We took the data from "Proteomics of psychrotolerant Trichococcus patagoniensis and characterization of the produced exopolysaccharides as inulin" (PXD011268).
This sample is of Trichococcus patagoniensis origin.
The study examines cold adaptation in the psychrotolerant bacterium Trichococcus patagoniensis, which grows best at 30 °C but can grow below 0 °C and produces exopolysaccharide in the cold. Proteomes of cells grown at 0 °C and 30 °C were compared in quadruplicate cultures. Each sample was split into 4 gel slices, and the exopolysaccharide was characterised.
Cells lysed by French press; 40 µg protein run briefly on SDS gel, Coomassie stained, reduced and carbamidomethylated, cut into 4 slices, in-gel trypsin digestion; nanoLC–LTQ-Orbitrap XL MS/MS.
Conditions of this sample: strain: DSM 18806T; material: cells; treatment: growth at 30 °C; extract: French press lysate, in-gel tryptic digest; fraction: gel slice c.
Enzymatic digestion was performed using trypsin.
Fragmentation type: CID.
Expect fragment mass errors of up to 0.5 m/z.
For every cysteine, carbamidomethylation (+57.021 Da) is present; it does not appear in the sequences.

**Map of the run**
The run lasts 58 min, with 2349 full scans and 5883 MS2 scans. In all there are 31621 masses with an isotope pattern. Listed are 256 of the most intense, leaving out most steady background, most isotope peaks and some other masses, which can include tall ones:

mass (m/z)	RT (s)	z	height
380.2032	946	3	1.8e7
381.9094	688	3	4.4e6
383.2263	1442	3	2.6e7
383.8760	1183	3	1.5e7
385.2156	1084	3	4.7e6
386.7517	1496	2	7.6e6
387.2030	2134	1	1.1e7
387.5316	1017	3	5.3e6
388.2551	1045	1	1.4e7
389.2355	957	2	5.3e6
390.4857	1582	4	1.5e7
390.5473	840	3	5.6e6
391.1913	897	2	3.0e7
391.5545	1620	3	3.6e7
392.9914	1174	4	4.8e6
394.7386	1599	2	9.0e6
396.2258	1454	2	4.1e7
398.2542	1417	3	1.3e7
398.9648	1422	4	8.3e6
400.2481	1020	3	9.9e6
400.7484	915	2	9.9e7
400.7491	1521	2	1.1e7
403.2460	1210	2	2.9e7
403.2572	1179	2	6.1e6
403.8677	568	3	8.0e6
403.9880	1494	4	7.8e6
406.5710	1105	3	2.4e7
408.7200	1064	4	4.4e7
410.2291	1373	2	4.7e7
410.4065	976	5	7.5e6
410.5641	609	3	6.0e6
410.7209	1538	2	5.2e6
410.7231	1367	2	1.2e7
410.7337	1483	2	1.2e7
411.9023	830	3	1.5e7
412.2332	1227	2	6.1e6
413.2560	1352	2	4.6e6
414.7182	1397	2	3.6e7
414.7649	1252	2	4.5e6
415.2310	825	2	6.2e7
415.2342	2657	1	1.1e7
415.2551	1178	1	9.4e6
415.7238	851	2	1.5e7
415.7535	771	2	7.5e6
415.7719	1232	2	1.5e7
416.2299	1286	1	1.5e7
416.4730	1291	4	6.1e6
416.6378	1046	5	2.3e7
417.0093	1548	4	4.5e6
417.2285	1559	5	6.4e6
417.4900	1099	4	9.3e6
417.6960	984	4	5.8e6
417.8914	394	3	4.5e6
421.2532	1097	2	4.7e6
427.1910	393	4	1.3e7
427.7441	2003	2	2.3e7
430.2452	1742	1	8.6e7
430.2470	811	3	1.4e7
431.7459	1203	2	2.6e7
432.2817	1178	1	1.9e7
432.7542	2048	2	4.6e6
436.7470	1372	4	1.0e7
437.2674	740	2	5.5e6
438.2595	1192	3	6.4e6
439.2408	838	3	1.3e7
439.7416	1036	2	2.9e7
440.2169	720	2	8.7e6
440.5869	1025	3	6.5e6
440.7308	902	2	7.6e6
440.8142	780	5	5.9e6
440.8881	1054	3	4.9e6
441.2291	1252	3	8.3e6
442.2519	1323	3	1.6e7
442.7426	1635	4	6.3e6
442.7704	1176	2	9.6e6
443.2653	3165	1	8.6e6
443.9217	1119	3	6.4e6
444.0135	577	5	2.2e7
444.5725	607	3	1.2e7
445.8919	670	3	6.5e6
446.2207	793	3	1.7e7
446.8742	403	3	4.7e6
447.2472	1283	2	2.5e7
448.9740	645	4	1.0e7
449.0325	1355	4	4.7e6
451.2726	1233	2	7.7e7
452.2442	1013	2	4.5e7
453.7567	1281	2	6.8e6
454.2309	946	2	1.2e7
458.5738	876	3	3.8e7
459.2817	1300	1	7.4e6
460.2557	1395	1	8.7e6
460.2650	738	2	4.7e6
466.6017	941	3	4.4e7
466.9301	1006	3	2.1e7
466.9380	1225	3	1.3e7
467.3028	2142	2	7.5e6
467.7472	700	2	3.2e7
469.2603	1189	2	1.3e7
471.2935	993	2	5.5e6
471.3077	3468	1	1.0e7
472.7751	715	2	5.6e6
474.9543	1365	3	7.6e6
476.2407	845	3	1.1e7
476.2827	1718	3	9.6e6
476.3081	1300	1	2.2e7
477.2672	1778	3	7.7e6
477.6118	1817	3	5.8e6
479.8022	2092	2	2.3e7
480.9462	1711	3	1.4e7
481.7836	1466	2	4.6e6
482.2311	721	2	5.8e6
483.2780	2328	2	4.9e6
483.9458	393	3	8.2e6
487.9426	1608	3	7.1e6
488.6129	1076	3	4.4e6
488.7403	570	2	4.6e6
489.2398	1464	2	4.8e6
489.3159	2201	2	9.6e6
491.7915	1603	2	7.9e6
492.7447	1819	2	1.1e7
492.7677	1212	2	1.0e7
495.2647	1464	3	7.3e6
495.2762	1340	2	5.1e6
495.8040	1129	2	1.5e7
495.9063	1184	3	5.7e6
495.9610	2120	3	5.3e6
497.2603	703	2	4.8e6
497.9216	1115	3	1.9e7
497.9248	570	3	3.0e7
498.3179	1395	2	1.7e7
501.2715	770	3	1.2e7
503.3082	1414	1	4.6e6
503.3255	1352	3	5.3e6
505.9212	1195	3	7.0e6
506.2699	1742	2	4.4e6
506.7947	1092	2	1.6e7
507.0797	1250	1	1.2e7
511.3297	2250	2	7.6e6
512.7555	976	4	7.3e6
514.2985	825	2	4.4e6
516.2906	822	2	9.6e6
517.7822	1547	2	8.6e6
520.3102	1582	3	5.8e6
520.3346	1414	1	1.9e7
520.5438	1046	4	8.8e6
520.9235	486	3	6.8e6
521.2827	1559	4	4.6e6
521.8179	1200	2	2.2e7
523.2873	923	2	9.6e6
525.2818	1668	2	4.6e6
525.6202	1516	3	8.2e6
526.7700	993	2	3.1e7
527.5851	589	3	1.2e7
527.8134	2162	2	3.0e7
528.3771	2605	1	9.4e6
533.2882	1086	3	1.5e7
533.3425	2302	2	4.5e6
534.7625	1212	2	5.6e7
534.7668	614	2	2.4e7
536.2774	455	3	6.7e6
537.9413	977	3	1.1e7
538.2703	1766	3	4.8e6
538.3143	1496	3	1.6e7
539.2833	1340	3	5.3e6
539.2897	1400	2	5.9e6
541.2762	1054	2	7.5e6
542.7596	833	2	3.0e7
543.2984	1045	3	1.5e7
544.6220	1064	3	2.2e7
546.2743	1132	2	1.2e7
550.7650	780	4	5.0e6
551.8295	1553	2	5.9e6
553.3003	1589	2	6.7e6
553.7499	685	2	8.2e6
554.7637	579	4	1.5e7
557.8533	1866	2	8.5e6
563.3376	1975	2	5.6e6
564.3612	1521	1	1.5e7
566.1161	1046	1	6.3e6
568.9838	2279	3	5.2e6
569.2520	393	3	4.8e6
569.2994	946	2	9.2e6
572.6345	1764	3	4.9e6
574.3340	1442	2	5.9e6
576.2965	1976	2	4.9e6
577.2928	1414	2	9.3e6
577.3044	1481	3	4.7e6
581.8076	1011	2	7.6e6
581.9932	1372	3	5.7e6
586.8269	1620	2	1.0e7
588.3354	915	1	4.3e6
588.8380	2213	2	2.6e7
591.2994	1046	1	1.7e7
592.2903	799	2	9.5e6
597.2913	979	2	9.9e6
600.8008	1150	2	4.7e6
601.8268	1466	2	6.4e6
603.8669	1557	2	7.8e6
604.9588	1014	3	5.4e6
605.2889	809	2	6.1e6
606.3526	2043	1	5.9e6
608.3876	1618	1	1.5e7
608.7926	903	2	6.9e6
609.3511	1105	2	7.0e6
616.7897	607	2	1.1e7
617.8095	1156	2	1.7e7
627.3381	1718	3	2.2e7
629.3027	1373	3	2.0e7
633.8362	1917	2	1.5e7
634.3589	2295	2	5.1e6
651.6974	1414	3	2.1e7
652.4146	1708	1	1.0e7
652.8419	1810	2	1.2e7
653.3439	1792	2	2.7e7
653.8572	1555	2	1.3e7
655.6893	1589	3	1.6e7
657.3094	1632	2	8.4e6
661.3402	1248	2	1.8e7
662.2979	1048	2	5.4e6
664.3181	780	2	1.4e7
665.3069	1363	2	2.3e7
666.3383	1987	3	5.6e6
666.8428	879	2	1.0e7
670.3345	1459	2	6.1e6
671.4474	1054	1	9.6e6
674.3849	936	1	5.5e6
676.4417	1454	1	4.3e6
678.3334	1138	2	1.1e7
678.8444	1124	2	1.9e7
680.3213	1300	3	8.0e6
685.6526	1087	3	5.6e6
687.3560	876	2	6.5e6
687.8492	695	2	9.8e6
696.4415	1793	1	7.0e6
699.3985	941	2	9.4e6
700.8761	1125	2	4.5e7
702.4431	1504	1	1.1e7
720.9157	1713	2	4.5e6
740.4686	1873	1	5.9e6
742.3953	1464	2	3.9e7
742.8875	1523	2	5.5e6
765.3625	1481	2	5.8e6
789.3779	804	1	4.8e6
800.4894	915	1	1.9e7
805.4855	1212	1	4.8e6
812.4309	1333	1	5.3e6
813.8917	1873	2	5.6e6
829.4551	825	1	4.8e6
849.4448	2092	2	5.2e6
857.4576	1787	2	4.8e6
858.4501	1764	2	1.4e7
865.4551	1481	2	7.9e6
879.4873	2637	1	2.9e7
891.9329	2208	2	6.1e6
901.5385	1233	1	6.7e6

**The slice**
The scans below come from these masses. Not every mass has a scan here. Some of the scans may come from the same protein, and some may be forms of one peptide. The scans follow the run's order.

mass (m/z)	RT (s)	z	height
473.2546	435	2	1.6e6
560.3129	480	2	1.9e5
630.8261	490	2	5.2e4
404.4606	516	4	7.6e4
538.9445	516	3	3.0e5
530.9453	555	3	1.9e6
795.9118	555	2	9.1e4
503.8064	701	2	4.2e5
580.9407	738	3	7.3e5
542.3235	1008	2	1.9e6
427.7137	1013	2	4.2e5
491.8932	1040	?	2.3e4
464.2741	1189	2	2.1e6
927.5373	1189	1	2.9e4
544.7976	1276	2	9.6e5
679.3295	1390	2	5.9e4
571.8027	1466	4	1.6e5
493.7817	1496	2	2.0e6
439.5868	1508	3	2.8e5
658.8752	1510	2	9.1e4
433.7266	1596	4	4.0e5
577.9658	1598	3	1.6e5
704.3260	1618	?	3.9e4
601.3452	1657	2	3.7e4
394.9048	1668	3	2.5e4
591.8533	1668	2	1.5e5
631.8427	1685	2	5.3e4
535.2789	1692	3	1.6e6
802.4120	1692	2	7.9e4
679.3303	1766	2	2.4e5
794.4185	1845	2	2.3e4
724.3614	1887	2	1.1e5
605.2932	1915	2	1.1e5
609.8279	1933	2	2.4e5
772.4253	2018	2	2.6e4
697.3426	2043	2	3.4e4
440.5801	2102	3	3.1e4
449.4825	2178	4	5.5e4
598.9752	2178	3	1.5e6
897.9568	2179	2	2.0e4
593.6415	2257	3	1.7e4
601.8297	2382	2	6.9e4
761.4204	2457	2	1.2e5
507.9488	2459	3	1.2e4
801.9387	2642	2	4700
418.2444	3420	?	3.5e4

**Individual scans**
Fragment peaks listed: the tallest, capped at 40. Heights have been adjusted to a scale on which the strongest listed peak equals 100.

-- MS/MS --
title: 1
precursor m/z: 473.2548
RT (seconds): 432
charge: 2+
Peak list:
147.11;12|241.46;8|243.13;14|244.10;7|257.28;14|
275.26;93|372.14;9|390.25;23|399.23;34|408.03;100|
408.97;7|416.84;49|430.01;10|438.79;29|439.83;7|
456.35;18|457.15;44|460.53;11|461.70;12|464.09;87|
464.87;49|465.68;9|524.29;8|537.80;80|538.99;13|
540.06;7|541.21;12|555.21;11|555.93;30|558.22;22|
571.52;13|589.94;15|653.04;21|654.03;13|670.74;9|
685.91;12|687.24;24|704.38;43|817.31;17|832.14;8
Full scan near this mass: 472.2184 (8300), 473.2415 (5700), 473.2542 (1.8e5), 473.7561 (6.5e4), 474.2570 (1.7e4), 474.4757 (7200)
Assignment: (ac)-AQNTVDKK - almost certain
Source protein: PTS system IID component (Man family) (C8U37_10883, A0A2T5IL09)
Identified fragments: 275.26 y2, 464.09 precursor-H2O 2+, 416.84 y7 2+, 457.15 b4, 704.38 y6, 687.24 y6-NH3, 390.25 y3, 257.28 y2-H2O, 147.11 y1, 372.14 y3-H2O

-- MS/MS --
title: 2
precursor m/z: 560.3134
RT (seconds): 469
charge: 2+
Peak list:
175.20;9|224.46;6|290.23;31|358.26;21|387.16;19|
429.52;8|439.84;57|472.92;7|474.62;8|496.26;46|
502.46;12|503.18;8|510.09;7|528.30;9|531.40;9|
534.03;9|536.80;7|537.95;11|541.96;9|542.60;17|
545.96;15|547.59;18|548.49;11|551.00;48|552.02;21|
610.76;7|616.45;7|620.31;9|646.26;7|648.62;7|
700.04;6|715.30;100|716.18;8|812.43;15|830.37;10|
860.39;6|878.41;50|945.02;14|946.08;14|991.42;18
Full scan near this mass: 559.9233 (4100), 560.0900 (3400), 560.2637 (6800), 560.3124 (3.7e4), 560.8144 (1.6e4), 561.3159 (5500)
Assignment: KLYPAKEDR - almost certain
Source protein: PTS system IID component (Man family) (C8U37_10883, A0A2T5IL09)
Identified fragments: 715.30 y6, 439.84 y7 2+, 878.41 y7, 551.00 precursor-H2O 2+, 496.26 y8 2+, 290.23 y2, 358.26 y6 2+, 387.16 b3-H2O, 991.42 y8, 812.43 b7-H2O, 502.46 b4, 830.37 b7, 175.20 y1, 716.18 y6 isotope, 860.39 y7-H2O

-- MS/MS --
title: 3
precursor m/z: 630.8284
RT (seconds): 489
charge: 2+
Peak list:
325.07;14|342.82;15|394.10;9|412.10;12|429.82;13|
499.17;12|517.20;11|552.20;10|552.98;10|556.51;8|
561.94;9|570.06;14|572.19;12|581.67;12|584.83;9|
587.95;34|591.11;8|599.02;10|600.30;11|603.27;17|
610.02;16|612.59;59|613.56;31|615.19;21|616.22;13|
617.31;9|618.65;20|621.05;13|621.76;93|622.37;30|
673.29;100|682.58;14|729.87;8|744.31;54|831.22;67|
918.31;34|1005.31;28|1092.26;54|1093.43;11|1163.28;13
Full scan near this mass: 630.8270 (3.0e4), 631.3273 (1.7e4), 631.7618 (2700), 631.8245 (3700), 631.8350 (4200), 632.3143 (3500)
Assignment: PASSSSAPTQTVK - almost certain
Source protein: Membrane protein insertase YidC (yidC, A0A2T5ILF0)
Identified fragments: 673.29 y6, 621.76 precursor-H2O 2+, 831.22 y8, 1092.26 y11, 744.31 y7, 918.31 y9, 587.95 b7, 1005.31 y10, 342.82 b4, 570.06 b7-H2O, 325.07 b4-H2O, 429.82 b5, 1163.28 y12, 412.10 b5-H2O, 1093.43 y11 isotope

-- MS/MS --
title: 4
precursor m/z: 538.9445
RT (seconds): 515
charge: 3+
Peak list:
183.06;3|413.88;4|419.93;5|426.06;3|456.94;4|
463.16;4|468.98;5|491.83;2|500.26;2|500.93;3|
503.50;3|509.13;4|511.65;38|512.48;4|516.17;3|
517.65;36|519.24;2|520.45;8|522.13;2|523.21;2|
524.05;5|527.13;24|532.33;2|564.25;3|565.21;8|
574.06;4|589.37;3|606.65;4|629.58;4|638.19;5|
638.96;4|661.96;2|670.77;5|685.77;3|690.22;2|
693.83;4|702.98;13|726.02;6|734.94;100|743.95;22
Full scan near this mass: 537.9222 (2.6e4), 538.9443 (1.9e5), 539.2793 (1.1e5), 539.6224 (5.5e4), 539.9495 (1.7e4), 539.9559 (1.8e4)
Assignment: (pyro)-QVEEEM(ox)KDRPVKK - almost certain
Source protein: Membrane protein insertase YidC (yidC, A0A2T5ILF0)
Identified fragments: 734.94 b12 2+, 702.98 y11 2+, 670.77 b11 2+, 574.06 y9 2+, 183.06 a2

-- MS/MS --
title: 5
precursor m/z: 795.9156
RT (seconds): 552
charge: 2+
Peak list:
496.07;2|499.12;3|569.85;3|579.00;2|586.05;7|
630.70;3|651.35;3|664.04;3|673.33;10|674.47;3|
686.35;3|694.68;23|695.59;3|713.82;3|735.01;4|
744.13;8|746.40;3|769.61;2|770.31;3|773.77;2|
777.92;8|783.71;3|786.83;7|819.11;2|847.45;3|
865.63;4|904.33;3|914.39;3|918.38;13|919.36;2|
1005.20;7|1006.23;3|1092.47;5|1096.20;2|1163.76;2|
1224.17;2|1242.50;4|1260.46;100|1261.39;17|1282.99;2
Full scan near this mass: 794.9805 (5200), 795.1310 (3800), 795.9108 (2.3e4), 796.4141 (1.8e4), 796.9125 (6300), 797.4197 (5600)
Assignment: MAKPASSSSAPTQTVK - almost certain
Source protein: Membrane protein insertase YidC (yidC, A0A2T5ILF0)
Identified fragments: 1260.46 y13, 694.68 y14 2+, 1261.39 y13 isotope, 918.38 y9 or b10, 673.33 y6 or b7, 744.13 y7, 586.05 b6, 786.83 precursor-H2O 2+, 1092.47 y11, 1242.50 y13-H2O, 630.70 y13 2+, 847.45 b9, 499.12 b5

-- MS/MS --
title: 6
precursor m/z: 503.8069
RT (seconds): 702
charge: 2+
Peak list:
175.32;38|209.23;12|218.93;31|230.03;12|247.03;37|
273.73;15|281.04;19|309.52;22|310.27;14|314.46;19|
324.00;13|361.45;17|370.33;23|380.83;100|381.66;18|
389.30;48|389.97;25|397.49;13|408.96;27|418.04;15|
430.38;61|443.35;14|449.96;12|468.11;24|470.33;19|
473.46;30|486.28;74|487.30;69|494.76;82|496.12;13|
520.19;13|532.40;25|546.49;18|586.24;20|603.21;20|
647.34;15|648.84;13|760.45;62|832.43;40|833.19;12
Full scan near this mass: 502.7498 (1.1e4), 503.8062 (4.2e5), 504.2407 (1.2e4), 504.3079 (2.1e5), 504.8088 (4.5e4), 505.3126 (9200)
Assignment: FVLTKKDR - almost certain
Source protein: PTS system IID component (Man family) (C8U37_10883, A0A2T5IL09)
Identified fragments: 380.83 y6 2+, 494.76 precursor-H2O 2+, 760.45 y6, 430.38 y7 2+, 832.43 b7, 175.32 y1, 247.03 b2, 218.93 a2, 546.49 y4, 418.04 y3, 273.73 y4 2+, 647.34 y5, 443.35 b4-H2O

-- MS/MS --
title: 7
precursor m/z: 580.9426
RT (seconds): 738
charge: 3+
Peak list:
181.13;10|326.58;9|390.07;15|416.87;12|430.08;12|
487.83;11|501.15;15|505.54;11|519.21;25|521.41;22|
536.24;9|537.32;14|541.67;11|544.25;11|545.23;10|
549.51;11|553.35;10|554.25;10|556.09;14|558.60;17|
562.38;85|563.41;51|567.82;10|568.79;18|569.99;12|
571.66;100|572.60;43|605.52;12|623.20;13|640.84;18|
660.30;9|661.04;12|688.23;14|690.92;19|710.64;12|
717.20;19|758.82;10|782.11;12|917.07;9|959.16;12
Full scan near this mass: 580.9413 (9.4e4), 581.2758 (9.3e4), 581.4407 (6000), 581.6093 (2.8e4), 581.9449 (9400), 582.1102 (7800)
Assignment: no peptide assigned

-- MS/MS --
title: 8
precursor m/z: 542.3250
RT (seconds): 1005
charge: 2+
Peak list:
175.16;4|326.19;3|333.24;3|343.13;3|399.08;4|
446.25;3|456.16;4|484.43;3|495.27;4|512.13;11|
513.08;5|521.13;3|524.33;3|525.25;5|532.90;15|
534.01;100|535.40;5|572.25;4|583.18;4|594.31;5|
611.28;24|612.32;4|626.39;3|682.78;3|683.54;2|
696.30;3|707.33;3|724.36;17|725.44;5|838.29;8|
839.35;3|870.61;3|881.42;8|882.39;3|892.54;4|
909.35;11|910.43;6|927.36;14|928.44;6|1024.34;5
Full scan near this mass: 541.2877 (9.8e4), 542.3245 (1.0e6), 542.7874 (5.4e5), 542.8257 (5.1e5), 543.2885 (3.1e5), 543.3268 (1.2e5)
Assignment: RGANIVLNAR - almost certain
Source protein: 3-oxoacyl-[acyl-carrier-protein] reductase (C8U37_10975, A0A2T5IKF3)
Identified fragments: 534.01 precursor-NH3 2+, 611.28 b6, 724.36 b7, 927.36 y9, 512.13 b5, 909.35 b9, 838.29 b8, 881.42 a9, 928.44 y9 isotope, 725.44 b7 isotope, 594.31 b6-NH3, 456.16 y4-NH3, 612.32 b6 isotope, 495.27 b5-NH3, 572.25 y5, 175.16 y1, 399.08 b4, 839.35 b8 isotope, 696.30 a7, 707.33 b7-NH3

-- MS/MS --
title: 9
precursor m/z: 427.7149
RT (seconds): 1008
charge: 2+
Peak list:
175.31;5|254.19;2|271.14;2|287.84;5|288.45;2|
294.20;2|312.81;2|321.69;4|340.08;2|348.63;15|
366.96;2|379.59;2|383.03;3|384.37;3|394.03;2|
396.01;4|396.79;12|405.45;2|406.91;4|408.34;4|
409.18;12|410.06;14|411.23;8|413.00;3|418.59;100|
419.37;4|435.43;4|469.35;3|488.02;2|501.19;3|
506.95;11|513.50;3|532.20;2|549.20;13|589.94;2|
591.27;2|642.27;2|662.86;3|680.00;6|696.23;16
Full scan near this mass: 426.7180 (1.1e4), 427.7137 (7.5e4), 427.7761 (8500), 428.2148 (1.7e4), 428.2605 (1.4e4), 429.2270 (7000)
Assignment: GTFNM(ox)IR - almost certain
Source protein: 3-oxoacyl-[acyl-carrier-protein] reductase (C8U37_10975, A0A2T5IKF3)
Identified fragments: 418.59 precursor-H2O 2+, 696.23 y5, 348.63 y5 2+, 549.20 y4, 532.20 y4-NH3, 271.14 y2-NH3

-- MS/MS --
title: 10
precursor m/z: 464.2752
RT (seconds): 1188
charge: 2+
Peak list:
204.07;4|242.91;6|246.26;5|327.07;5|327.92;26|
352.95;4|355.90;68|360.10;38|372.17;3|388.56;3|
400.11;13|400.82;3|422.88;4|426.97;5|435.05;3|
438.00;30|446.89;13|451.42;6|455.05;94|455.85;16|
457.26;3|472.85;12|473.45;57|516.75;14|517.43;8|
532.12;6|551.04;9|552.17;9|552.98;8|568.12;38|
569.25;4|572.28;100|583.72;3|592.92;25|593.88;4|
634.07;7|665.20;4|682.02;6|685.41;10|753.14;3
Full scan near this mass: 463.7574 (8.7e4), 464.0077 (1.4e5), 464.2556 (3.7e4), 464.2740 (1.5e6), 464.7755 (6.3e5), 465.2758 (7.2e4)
Compared with scan 8, this peptide measures about 156.10 Da lighter. Recurring here: that scan's y5. Shifted by that mass: that scan's b4 to 242.91 (b3 here), b5 to 355.90 (b4 here), b7 to 568.12 (b6 here), b8 to 682.02 (b7 here), b9 to 753.14 (b8 here).
Assignment: GANIVLNAR - almost certain
Source protein: 3-oxoacyl-[acyl-carrier-protein] reductase (C8U37_10975, A0A2T5IKF3)
Identified fragments: 572.28 y5, 355.90 b4, 568.12 b6, 360.10 y3, 327.92 a4, 400.11 y7 2+, 472.85 y4, 685.41 y6, 551.04 b6-NH3, 682.02 b7, 242.91 b3, 665.20 b7-NH3, 569.25 b6 isotope, 753.14 b8

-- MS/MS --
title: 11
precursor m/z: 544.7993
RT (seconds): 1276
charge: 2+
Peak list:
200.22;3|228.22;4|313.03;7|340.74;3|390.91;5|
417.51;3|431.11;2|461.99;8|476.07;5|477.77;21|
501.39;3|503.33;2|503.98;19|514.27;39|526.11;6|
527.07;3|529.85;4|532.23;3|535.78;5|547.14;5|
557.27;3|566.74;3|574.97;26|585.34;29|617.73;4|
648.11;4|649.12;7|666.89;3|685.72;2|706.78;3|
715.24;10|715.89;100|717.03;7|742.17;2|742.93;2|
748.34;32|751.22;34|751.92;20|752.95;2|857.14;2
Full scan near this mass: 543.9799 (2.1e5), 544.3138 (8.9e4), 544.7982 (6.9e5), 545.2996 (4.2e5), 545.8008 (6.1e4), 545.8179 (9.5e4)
Assignment: IGGLYAPGQGR - almost certain
Source protein: Calcineurin-like phosphoesterase domain-containing protein (C8U37_11042, A0A2T5IJX7)
Identified fragments: 514.27 y5, 748.34 y7, 585.34 y6, 503.98 b5, 535.78 precursor-H2O 2+, 228.22 b3, 200.22 a3, 557.27 b6-H2O

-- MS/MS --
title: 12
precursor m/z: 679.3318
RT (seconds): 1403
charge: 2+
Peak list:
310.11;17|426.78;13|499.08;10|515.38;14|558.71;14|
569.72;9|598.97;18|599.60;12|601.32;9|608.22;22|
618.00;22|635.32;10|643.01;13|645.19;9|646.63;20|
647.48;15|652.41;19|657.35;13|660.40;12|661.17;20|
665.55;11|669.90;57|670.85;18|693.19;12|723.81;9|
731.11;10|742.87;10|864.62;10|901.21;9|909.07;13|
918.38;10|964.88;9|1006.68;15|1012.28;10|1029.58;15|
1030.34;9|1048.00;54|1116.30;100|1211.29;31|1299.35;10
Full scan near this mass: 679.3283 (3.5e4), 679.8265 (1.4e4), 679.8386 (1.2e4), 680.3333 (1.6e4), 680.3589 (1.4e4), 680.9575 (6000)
Assignment: AAVSQEM(ox)MALYK - more likely than not; or AAVSQEMM(ox)ALYK - less likely
Source protein: Membrane protein insertase YidC (yidC, A0A2T5ILF0)
Identified fragments (top candidate): 1116.30 y9, 669.90 precursor-H2O 2+, 1048.00 b10, 1211.29 b11, 608.22 y10 2+ or y5-NH3, 310.11 y2, 558.71 y9 2+, 515.38 y8 2+, 1012.28 y8-NH3, 901.21 y7

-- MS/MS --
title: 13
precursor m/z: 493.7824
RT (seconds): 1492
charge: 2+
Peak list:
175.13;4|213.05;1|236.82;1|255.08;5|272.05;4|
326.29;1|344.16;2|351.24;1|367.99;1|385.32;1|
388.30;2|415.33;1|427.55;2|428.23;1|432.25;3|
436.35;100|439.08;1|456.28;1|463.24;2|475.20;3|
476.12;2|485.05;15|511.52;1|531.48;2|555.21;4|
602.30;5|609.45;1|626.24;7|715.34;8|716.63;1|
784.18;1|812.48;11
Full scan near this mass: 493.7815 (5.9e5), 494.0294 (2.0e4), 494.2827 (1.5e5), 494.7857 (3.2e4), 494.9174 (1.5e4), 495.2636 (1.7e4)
Assignment: DRLAVAWR - almost certain
Source protein: PTS system IID component (Man family) (C8U37_10883, A0A2T5IL09)
Identified fragments: 436.35 y7 2+, 485.05 precursor-H2O 2+, 812.48 b7, 715.34 y6, 626.24 b6, 602.30 y5, 255.08 b2-NH3, 272.05 b2, 555.21 b5, 175.13 y1, 432.25 y3

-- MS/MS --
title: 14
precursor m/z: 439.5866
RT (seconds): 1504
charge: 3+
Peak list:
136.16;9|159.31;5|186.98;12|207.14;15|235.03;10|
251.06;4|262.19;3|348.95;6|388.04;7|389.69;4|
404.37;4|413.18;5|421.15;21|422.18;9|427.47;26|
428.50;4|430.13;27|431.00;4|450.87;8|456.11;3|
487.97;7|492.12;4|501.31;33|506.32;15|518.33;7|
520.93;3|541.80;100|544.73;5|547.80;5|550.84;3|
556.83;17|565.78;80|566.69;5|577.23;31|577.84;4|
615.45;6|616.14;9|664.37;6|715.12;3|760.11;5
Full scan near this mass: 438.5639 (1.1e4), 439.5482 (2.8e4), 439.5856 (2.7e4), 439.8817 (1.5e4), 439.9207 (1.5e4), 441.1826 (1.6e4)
Assignment: DAETGKLTLLQK - almost certain
Source protein: 6-phosphogluconolactonase (C8U37_105129, A0A2T5IN36)
Identified fragments: 565.78 y10 2+, 501.31 y4, 577.23 b11-H2O 2+ or b11-NH3 2+, 556.83 y10-H2O 2+, 186.98 b2, 450.87 y8 2+, 388.04 y3, 251.06 y4 2+

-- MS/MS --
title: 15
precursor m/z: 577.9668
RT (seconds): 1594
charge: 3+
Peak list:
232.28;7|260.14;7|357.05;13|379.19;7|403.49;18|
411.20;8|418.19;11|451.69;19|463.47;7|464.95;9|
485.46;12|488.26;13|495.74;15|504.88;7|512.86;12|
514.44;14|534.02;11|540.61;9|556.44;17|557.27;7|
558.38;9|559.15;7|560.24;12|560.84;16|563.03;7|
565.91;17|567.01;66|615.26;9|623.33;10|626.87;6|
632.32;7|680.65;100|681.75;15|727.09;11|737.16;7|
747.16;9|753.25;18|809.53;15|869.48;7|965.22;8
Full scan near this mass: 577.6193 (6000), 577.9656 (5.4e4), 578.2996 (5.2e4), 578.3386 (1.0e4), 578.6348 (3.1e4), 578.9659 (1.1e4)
Assignment: DGSINLFRPDENAKR - highly likely
Source protein: Branched-chain-amino-acid aminotransferase (C8U37_1301, A0A2T5I8S7)
Identified fragments: 680.65 y11 2+, 567.01 y9 2+, 488.26 y4, 558.38 b10 2+, 737.16 y12 2+, 260.14 b3, 232.28 a3

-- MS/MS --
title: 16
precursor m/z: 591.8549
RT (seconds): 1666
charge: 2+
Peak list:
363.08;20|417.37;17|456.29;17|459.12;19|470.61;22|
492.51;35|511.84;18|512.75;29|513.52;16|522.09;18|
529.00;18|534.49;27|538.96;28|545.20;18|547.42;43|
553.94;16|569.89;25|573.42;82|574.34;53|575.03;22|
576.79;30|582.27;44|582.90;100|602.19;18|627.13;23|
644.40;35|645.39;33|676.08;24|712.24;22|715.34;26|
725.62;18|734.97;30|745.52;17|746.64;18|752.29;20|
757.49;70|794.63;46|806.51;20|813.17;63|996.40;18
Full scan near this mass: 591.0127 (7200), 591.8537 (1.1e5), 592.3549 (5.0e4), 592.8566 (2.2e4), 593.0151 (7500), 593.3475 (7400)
Assignment: QLLLAGGVAANR - highly likely
Source protein: tRNA N6-adenosine threonylcarbamoyltransferase (tsaD, A0A2T5I981)
Identified fragments: 582.90 precursor-H2O 2+, 644.40 y7, 715.34 y8, 752.29 b8

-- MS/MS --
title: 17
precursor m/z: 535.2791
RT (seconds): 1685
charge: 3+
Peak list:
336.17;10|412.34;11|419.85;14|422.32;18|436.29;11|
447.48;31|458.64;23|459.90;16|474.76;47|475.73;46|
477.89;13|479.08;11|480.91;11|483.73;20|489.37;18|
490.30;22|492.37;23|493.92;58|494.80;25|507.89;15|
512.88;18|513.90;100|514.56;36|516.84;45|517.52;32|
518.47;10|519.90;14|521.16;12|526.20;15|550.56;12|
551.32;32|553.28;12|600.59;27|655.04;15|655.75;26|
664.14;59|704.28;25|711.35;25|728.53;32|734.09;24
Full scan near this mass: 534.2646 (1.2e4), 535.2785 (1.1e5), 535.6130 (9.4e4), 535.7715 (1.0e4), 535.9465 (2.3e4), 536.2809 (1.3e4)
Assignment: M(ox)EQVLYLGSYTKR - almost certain
Source protein: 6-phosphogluconolactonase (C8U37_105129, A0A2T5IN36)
Identified fragments: 664.14 y11 2+, 447.48 b7 2+, 711.35 y6

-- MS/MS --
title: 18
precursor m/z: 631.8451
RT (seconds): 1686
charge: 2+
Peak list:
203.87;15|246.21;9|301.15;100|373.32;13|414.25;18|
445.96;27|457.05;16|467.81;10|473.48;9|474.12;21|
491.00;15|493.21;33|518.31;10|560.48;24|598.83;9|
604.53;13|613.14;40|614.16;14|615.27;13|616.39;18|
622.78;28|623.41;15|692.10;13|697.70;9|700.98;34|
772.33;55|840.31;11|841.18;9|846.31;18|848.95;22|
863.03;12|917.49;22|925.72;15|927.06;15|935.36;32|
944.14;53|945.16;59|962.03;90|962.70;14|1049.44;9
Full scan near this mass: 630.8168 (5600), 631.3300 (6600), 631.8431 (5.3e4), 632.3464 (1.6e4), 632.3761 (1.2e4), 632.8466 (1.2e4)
Assignment: VGGNYASSLLPGK - almost certain
Source protein: Branched-chain-amino-acid aminotransferase (C8U37_1301, A0A2T5I8S7)
Identified fragments: 301.15 y3, 945.16 b10-NH3, 772.33 y8, 944.14 b10-H2O, 700.98 y7, 935.36 y9, 622.78 precursor-H2O 2+, 474.12 b5-NH3, 414.25 y4, 491.00 b5, 203.87 y2, 1049.44 y10

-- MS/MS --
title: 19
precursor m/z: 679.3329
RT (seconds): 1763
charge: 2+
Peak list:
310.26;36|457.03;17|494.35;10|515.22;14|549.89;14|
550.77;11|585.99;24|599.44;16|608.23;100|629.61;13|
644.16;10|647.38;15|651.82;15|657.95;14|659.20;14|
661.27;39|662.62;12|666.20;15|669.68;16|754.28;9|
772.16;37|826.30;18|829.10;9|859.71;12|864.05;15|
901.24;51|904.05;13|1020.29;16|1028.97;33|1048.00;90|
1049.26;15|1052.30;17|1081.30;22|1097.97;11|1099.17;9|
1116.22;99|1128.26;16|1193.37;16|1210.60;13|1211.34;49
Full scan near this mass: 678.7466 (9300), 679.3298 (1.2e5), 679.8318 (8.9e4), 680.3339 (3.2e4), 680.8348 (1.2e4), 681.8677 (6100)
Assignment: AAVSQEMM(ox)ALYK - more likely than not; or AAVSQEM(ox)MALYK - less likely
Source protein: Membrane protein insertase YidC (yidC, A0A2T5ILF0)
Identified fragments (top candidate): 608.23 y10 2+, 1116.22 y9, 1048.00 b10, 901.24 y7, 1211.34 b11, 772.16 y6, 310.26 y2, 585.99 b6, 457.03 b5, 1193.37 b11-H2O, 1020.29 a10, 864.05 b8, 515.22 y8 2+

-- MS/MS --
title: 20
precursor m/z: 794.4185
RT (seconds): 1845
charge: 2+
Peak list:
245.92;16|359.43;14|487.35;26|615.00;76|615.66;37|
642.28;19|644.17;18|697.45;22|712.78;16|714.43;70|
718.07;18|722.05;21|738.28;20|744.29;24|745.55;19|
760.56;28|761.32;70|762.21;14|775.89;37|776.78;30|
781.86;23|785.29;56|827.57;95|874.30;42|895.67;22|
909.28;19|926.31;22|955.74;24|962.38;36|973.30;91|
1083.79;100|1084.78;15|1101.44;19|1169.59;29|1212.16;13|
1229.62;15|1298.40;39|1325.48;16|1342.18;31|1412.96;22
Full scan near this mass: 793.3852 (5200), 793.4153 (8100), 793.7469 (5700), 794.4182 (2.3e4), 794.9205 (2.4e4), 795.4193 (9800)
Assignment: M(ox)AAEENVLVQQIAR - almost certain
Source protein: Type IV pilus assembly protein PilO (C8U37_102111, A0A2T5IQA6)
Identified fragments: 827.57 y7, 973.30 b9, 615.00 y5, 761.32 b7, 714.43 y6, 785.29 precursor-H2O 2+, 874.30 b8, 1298.40 y11, 1169.59 y10, 487.35 y4, 744.29 b7-NH3, 697.45 y6-NH3, 926.31 y8, 1101.44 b10, 644.17 b6-H2O, 245.92 y2, 1325.48 b12-NH3, 1229.62 b11, 359.43 y3, 762.21 b7 isotope

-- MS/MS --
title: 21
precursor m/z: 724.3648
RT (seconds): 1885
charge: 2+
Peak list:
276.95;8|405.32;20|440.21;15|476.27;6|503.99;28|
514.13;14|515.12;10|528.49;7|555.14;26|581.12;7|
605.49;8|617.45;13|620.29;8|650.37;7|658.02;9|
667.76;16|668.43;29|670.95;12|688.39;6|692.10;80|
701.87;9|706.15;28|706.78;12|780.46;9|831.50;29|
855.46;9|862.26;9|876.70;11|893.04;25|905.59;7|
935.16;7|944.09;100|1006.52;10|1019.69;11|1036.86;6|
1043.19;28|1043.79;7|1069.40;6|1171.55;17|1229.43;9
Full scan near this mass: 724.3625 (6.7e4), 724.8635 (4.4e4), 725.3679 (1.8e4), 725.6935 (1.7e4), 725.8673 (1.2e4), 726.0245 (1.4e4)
Assignment: M(ox)EQVLYLGSYTK - almost certain
Source protein: 6-phosphogluconolactonase (C8U37_105129, A0A2T5IN36)
Identified fragments: 944.09 y8, 831.50 y7, 668.43 y6, 503.99 b4, 555.14 y5, 1171.55 y10, 617.45 b5, 780.46 b6, 276.95 b2, 650.37 y6-H2O, 476.27 a4

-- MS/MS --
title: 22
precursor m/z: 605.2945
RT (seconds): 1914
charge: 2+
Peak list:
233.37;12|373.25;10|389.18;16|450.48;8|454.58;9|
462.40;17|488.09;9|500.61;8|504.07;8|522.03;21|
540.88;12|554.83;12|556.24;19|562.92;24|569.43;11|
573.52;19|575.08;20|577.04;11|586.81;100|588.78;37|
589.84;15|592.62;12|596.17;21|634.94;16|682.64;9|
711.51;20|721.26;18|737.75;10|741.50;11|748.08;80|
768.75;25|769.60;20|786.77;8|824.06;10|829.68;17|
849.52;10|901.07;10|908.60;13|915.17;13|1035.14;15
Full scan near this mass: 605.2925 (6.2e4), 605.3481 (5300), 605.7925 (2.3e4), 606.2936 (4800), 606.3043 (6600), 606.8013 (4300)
Assignment: DGSFDIIGETR - highly likely
Source protein: tRNA N6-adenosine threonylcarbamoyltransferase (tsaD, A0A2T5I981)
Identified fragments: 748.08 b7, 522.03 b5, 596.17 precursor-H2O 2+, 575.08 y5, 634.94 b6, 1035.14 b10, 504.07 b5-H2O

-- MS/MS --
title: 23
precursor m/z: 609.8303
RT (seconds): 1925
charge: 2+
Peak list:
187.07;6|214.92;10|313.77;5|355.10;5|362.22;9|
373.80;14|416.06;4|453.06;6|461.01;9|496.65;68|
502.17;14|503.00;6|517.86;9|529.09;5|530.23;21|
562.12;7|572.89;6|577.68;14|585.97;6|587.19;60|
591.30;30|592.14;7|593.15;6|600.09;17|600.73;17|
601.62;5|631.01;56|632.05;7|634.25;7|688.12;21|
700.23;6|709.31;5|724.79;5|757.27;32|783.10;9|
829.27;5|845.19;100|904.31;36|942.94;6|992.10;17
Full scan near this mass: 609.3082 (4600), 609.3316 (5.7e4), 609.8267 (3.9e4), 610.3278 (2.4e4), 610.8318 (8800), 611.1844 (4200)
Assignment: DVVFGIGPAGTGK selected as M+1 - more likely than not
Identified fragments: 587.19 y7, 631.01 b6, 904.31 y10, 757.27 y9, 688.12 b7, 530.23 y6, 600.09 precursor-H2O 2+, 502.17 y11 2+, 214.92 b2, 461.01 b4, 517.86 b5, 362.22 y4, 632.05 b6 isotope, 700.23 y8, 416.06 y5-NH3

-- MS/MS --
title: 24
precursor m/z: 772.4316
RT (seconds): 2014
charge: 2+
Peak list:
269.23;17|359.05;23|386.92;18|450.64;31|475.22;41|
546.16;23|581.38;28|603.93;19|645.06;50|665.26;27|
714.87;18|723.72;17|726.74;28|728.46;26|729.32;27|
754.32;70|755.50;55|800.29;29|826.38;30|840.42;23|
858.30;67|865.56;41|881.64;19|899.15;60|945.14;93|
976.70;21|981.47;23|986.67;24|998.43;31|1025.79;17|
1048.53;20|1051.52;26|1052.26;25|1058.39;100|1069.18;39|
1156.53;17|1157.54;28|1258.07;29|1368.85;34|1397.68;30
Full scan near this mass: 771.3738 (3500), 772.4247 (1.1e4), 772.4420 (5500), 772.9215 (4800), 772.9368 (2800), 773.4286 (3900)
Assignment: NGNTVLSNVVASQIK - almost certain
Source protein: tRNA N6-adenosine threonylcarbamoyltransferase (tsaD, A0A2T5I981)
Identified fragments: 1058.39 y10, 945.14 y9, 858.30 y8, 899.15 b9, 645.06 y6, 475.22 y4, 1069.18 b11, 998.43 b10, 1397.68 b14, 800.29 b8, 1157.54 y11, 1051.52 b11-H2O, 1052.26 b11-NH3, 546.16 y5, 840.42 y8-H2O, 359.05 a4, 386.92 b4, 1156.53 b12

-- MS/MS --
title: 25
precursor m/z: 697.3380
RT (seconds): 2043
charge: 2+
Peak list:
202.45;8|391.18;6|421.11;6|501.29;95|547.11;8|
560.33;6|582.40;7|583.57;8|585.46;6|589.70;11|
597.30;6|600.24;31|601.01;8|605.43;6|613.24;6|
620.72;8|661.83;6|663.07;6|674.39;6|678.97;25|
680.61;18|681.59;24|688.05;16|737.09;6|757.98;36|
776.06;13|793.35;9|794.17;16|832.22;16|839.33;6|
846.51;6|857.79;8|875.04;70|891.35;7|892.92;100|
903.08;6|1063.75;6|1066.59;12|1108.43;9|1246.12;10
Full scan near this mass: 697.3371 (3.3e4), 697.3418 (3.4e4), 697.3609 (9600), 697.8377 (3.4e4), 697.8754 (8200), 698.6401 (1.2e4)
Assignment: EYWDSIVPEQK - highly likely
Source protein: Glycerol operon regulatory protein (C8U37_10381, A0A2T5IPE4)
Identified fragments: 501.29 y4, 600.24 y5, 794.17 b6, 688.05 precursor-H2O 2+, 776.06 b6-H2O, 582.40 y5-H2O

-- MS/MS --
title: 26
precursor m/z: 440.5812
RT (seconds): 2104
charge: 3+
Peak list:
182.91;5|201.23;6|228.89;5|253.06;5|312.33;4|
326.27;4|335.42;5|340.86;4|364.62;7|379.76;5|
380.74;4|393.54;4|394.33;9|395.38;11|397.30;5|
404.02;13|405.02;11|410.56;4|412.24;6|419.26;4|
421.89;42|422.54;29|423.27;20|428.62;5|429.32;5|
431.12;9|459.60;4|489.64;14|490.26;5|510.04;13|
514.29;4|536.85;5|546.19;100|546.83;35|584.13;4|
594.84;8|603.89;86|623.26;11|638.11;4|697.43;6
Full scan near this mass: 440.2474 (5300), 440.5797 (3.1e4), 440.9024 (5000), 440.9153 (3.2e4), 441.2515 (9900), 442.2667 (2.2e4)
Assignment: IDLNKLIDM(ox)TK - almost certain
Source protein: Calcineurin-like phosphoesterase domain-containing protein (C8U37_11042, A0A2T5IJX7)
Identified fragments: 546.19 y9 2+, 603.89 y10 2+, 489.64 y8 2+, 510.04 y4, 395.38 y3, 623.26 y5, 697.43 b6, 536.85 b9 2+, 312.33 y5 2+

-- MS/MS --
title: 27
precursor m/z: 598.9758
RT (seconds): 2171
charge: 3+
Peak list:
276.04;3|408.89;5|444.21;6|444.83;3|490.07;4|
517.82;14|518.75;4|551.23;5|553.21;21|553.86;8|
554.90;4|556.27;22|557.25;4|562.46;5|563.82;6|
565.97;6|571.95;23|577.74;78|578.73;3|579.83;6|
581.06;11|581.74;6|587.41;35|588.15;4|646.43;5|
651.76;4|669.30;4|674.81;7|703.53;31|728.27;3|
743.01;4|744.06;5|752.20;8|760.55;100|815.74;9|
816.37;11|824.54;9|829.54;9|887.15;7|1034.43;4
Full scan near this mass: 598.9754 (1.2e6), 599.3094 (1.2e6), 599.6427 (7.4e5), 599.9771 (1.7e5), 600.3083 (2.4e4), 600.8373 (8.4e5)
Assignment: M(ox)QNGGWAFAM(ox)IPAIKK - almost certain
Source protein: PTS system IID component (Man family) (C8U37_10883, A0A2T5IL09)
Identified fragments: 760.55 y14 2+, 703.53 y13 2+, 556.27 y5, 553.21 y10 2+, 517.82 y9 2+, 816.37 y7, 824.54 y15 2+, 674.81 y12 2+, 563.82 b10 2+, 444.21 y8 2+, 646.43 y11 2+, 408.89 y7 2+, 490.07 b9 2+, 669.30 y6, 557.25 y5 isotope, 1034.43 y9, 276.04 b2

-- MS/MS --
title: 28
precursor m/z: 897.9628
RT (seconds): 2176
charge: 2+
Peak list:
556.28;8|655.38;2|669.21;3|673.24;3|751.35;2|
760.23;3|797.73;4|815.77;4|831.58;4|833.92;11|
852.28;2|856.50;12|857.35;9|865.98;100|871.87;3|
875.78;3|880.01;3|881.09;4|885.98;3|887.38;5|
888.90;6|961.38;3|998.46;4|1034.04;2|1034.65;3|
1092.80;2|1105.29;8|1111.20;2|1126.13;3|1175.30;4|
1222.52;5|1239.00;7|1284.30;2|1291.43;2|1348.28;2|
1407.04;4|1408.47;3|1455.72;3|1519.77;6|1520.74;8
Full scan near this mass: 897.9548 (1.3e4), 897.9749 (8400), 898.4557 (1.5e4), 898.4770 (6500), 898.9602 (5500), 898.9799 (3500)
The same neutral mass as scan 27, at another charge and at about the same time. Recurring here: that scan's y5, y6 and y9.
Assignment: M(ox)QNGGWAFAM(ox)IPAIKK - almost certain
Source protein: PTS system IID component (Man family) (C8U37_10883, A0A2T5IL09)
Identified fragments: 1520.74 b14, 556.28 y5, 1105.29 y10, 888.90 precursor-H2O 2+, 1519.77 y14, 1222.52 b11-NH3, 887.38 y8, 1034.65 y9, 673.24 b6-NH3, 961.38 b9-H2O, 669.21 y6

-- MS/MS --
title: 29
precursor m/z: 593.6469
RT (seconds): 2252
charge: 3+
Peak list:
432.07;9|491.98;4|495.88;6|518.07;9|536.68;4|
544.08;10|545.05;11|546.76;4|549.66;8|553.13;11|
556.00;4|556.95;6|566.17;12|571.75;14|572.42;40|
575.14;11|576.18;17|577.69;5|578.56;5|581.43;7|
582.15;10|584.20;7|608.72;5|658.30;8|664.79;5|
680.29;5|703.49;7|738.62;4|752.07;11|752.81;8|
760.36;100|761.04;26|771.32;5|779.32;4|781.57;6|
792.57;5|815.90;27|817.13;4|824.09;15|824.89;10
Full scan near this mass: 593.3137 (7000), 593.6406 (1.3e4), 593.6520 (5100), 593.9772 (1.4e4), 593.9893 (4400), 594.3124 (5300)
Against scan 27, the neutral mass is about 15.99 Da lighter. The peaks in common include that scan's y9 2+, y13 2+ and y14 2+.
Assignment: MQNGGWAFAM(ox)IPAIKK - highly likely
Source protein: PTS system IID component (Man family) (C8U37_10883, A0A2T5IL09)
Identified fragments: 760.36 y14 2+, 518.07 y9 2+, 752.81 b14 2+, 703.49 y13 2+

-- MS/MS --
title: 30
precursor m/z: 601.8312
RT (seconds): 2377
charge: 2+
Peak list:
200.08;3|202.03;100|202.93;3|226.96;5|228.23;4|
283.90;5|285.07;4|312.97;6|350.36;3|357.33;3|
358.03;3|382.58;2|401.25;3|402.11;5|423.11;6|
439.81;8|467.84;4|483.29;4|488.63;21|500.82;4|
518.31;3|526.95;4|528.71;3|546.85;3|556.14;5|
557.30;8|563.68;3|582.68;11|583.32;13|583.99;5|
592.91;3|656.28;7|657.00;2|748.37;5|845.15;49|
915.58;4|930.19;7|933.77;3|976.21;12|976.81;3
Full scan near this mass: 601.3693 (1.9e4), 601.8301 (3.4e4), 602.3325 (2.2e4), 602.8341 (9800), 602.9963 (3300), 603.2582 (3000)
Assignment: LLMPEFPVEK - highly likely
Source protein: Branched-chain-amino-acid aminotransferase (C8U37_1301, A0A2T5I8S7)
Identified fragments: 845.15 y7, 488.63 y8 2+, 976.21 y8, 423.11 y7 2+, 583.99 b5, 226.96 b2, 556.14 a5

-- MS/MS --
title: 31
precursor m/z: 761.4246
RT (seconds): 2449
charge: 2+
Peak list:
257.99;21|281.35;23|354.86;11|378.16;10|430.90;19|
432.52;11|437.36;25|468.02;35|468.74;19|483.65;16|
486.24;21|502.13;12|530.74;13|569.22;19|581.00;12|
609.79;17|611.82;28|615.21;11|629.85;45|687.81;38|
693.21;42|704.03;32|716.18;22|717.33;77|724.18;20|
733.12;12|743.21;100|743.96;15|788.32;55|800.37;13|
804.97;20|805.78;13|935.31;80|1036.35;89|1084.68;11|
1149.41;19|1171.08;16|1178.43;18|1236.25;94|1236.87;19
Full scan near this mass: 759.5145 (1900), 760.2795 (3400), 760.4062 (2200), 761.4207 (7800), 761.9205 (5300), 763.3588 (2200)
Assignment: WVSITFAPTVSSVK - highly likely
Source protein: PTS system IID component (Man family) (C8U37_10883, A0A2T5IL09)
Identified fragments: 1236.25 y12, 1036.35 y10, 935.31 y9, 717.33 y7, 788.32 y8, 468.02 b4-H2O or y9 2+, 716.18 b6-H2O, 486.24 b4, 257.99 a2, 569.22 b5-H2O, 1149.41 y11, 609.79 y12-H2O 2+, 502.13 y5-NH3, 354.86 b3-H2O

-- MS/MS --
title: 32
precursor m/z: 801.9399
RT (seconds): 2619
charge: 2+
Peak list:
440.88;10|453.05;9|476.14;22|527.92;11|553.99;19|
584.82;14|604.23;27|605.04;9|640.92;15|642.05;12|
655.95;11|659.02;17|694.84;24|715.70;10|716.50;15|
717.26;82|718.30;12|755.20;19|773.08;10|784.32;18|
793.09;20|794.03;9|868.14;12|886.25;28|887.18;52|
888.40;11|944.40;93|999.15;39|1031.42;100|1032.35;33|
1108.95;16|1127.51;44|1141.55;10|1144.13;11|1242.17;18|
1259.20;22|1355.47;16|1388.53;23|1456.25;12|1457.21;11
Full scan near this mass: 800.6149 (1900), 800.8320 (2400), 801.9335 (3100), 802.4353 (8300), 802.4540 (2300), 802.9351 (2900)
Assignment: ITEDLSGGILQDLTK - almost certain
Source protein: PTS system IID component (Man family) (C8U37_10883, A0A2T5IL09)
Identified fragments: 1031.42 y10, 944.40 y9, 717.26 y6, 887.18 y8, 1127.51 b11, 999.15 b10, 1032.35 y10 isotope, 886.25 b9, 604.23 y5, 694.84 y13 2+, 1388.53 y13, 476.14 y4, 793.09 precursor-H2O 2+, 755.20 b8-H2O, 553.99 b5-H2O, 659.02 b6, 1355.47 b13, 868.14 b9-H2O, 718.30 y6 isotope, 440.88 b4-H2O, 773.08 b8, 605.04 y5 isotope

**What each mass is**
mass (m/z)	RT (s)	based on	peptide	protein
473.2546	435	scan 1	(ac)-AQNTVDKK	PTS system IID component (Man family) (A0A2T5IL09)
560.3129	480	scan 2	KLYPAKEDR	PTS system IID component (Man family) (A0A2T5IL09)
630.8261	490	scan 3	PASSSSAPTQTVK	yidC
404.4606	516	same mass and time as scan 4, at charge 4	(pyro)-QVEEEM(ox)KDRPVKK	yidC
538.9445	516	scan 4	(pyro)-QVEEEM(ox)KDRPVKK	yidC
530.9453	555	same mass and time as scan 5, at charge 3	MAKPASSSSAPTQTVK	yidC
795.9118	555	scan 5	MAKPASSSSAPTQTVK	yidC
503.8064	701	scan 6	FVLTKKDR	PTS system IID component (Man family) (A0A2T5IL09)
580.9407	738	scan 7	not assigned	-
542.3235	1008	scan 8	RGANIVLNAR	3-oxoacyl-[acyl-carrier-protein] reductase (A0A2T5IKF3)
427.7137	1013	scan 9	GTFNM(ox)IR	3-oxoacyl-[acyl-carrier-protein] reductase (A0A2T5IKF3)
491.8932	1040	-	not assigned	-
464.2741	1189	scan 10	GANIVLNAR	3-oxoacyl-[acyl-carrier-protein] reductase (A0A2T5IKF3)
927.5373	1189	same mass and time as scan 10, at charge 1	GANIVLNAR	3-oxoacyl-[acyl-carrier-protein] reductase (A0A2T5IKF3)
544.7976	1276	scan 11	IGGLYAPGQGR	Calcineurin-like phosphoesterase domain-containing protein (A0A2T5IJX7)
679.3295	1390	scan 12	AAVSQEM(ox)MALYK (site uncertain)	yidC
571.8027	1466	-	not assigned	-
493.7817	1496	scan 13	DRLAVAWR	PTS system IID component (Man family) (A0A2T5IL09)
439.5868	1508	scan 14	DAETGKLTLLQK	6-phosphogluconolactonase (A0A2T5IN36)
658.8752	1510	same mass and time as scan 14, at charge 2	DAETGKLTLLQK	6-phosphogluconolactonase (A0A2T5IN36)
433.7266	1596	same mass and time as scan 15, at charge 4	DGSINLFRPDENAKR	Branched-chain-amino-acid aminotransferase (A0A2T5I8S7)
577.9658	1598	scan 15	DGSINLFRPDENAKR	Branched-chain-amino-acid aminotransferase (A0A2T5I8S7)
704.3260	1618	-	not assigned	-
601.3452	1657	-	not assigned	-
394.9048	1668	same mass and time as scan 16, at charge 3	QLLLAGGVAANR	tsaD
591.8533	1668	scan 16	QLLLAGGVAANR	tsaD
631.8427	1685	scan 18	VGGNYASSLLPGK	Branched-chain-amino-acid aminotransferase (A0A2T5I8S7)
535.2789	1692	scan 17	M(ox)EQVLYLGSYTKR	6-phosphogluconolactonase (A0A2T5IN36)
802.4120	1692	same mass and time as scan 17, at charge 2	M(ox)EQVLYLGSYTKR	6-phosphogluconolactonase (A0A2T5IN36)
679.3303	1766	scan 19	AAVSQEMM(ox)ALYK (site uncertain)	yidC
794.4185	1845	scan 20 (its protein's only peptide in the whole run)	M(ox)AAEENVLVQQIAR	Type IV pilus assembly protein PilO (A0A2T5IQA6) (rests on one peptide)
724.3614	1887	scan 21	M(ox)EQVLYLGSYTK	6-phosphogluconolactonase (A0A2T5IN36)
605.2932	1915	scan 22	DGSFDIIGETR	tsaD
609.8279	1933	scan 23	DVVFGIGPAGTGK selected as M+1 (uncertain)	-
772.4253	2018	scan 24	NGNTVLSNVVASQIK	tsaD
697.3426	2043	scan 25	EYWDSIVPEQK	Glycerol operon regulatory protein (A0A2T5IPE4)
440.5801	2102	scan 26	IDLNKLIDM(ox)TK	Calcineurin-like phosphoesterase domain-containing protein (A0A2T5IJX7)
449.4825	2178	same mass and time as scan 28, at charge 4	M(ox)QNGGWAFAM(ox)IPAIKK	PTS system IID component (Man family) (A0A2T5IL09)
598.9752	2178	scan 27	M(ox)QNGGWAFAM(ox)IPAIKK	PTS system IID component (Man family) (A0A2T5IL09)
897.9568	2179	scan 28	M(ox)QNGGWAFAM(ox)IPAIKK	PTS system IID component (Man family) (A0A2T5IL09)
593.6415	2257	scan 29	MQNGGWAFAM(ox)IPAIKK	PTS system IID component (Man family) (A0A2T5IL09)
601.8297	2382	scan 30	LLMPEFPVEK	Branched-chain-amino-acid aminotransferase (A0A2T5I8S7)
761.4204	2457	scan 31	WVSITFAPTVSSVK	PTS system IID component (Man family) (A0A2T5IL09)
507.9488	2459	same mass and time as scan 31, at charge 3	WVSITFAPTVSSVK	PTS system IID component (Man family) (A0A2T5IL09)
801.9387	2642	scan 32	ITEDLSGGILQDLTK	PTS system IID component (Man family) (A0A2T5IL09)
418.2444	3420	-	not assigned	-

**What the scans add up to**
- Scans 1, 2, 6, 13, 27, 28, 29, 31 and 32: 7 peptides of PTS system IID component (Man family) (C8U37_10883, A0A2T5IL09). These scans cover residues 2-23, 36-59, 174-188 and 205-218 of its 308 residues.
- Scans 3, 4, 5, 12 and 19: 4 peptides of Membrane protein insertase YidC (yidC, A0A2T5ILF0). These scans cover residues 117-128, 258-270 and 274-289 of its 312 residues.
- Scans 8, 9 and 10: 3 peptides of 3-oxoacyl-[acyl-carrier-protein] reductase (C8U37_10975, A0A2T5IKF3). These scans cover residues 28-37 and 115-121 of its 243 residues.
- Scans 11 and 26: 2 peptides of Calcineurin-like phosphoesterase domain-containing protein (C8U37_11042, A0A2T5IJX7). These scans cover residues 62-72 and 227-237 of its 291 residues.
- Scans 14, 17 and 21: 3 peptides of 6-phosphogluconolactonase (C8U37_105129, A0A2T5IN36). These scans cover residues 1-13 and 320-331 of its 343 residues.
- Scans 15, 18 and 30: 3 peptides of Branched-chain-amino-acid aminotransferase (C8U37_1301, A0A2T5I8S7). These scans cover residues 77-91, 99-108 and 194-206 of its 349 residues.
- Scans 16, 22 and 24: 3 peptides of tRNA N6-adenosine threonylcarbamoyltransferase (tsaD, A0A2T5I981). These scans cover residues 25-39, 152-162 and 267-278 of its 340 residues.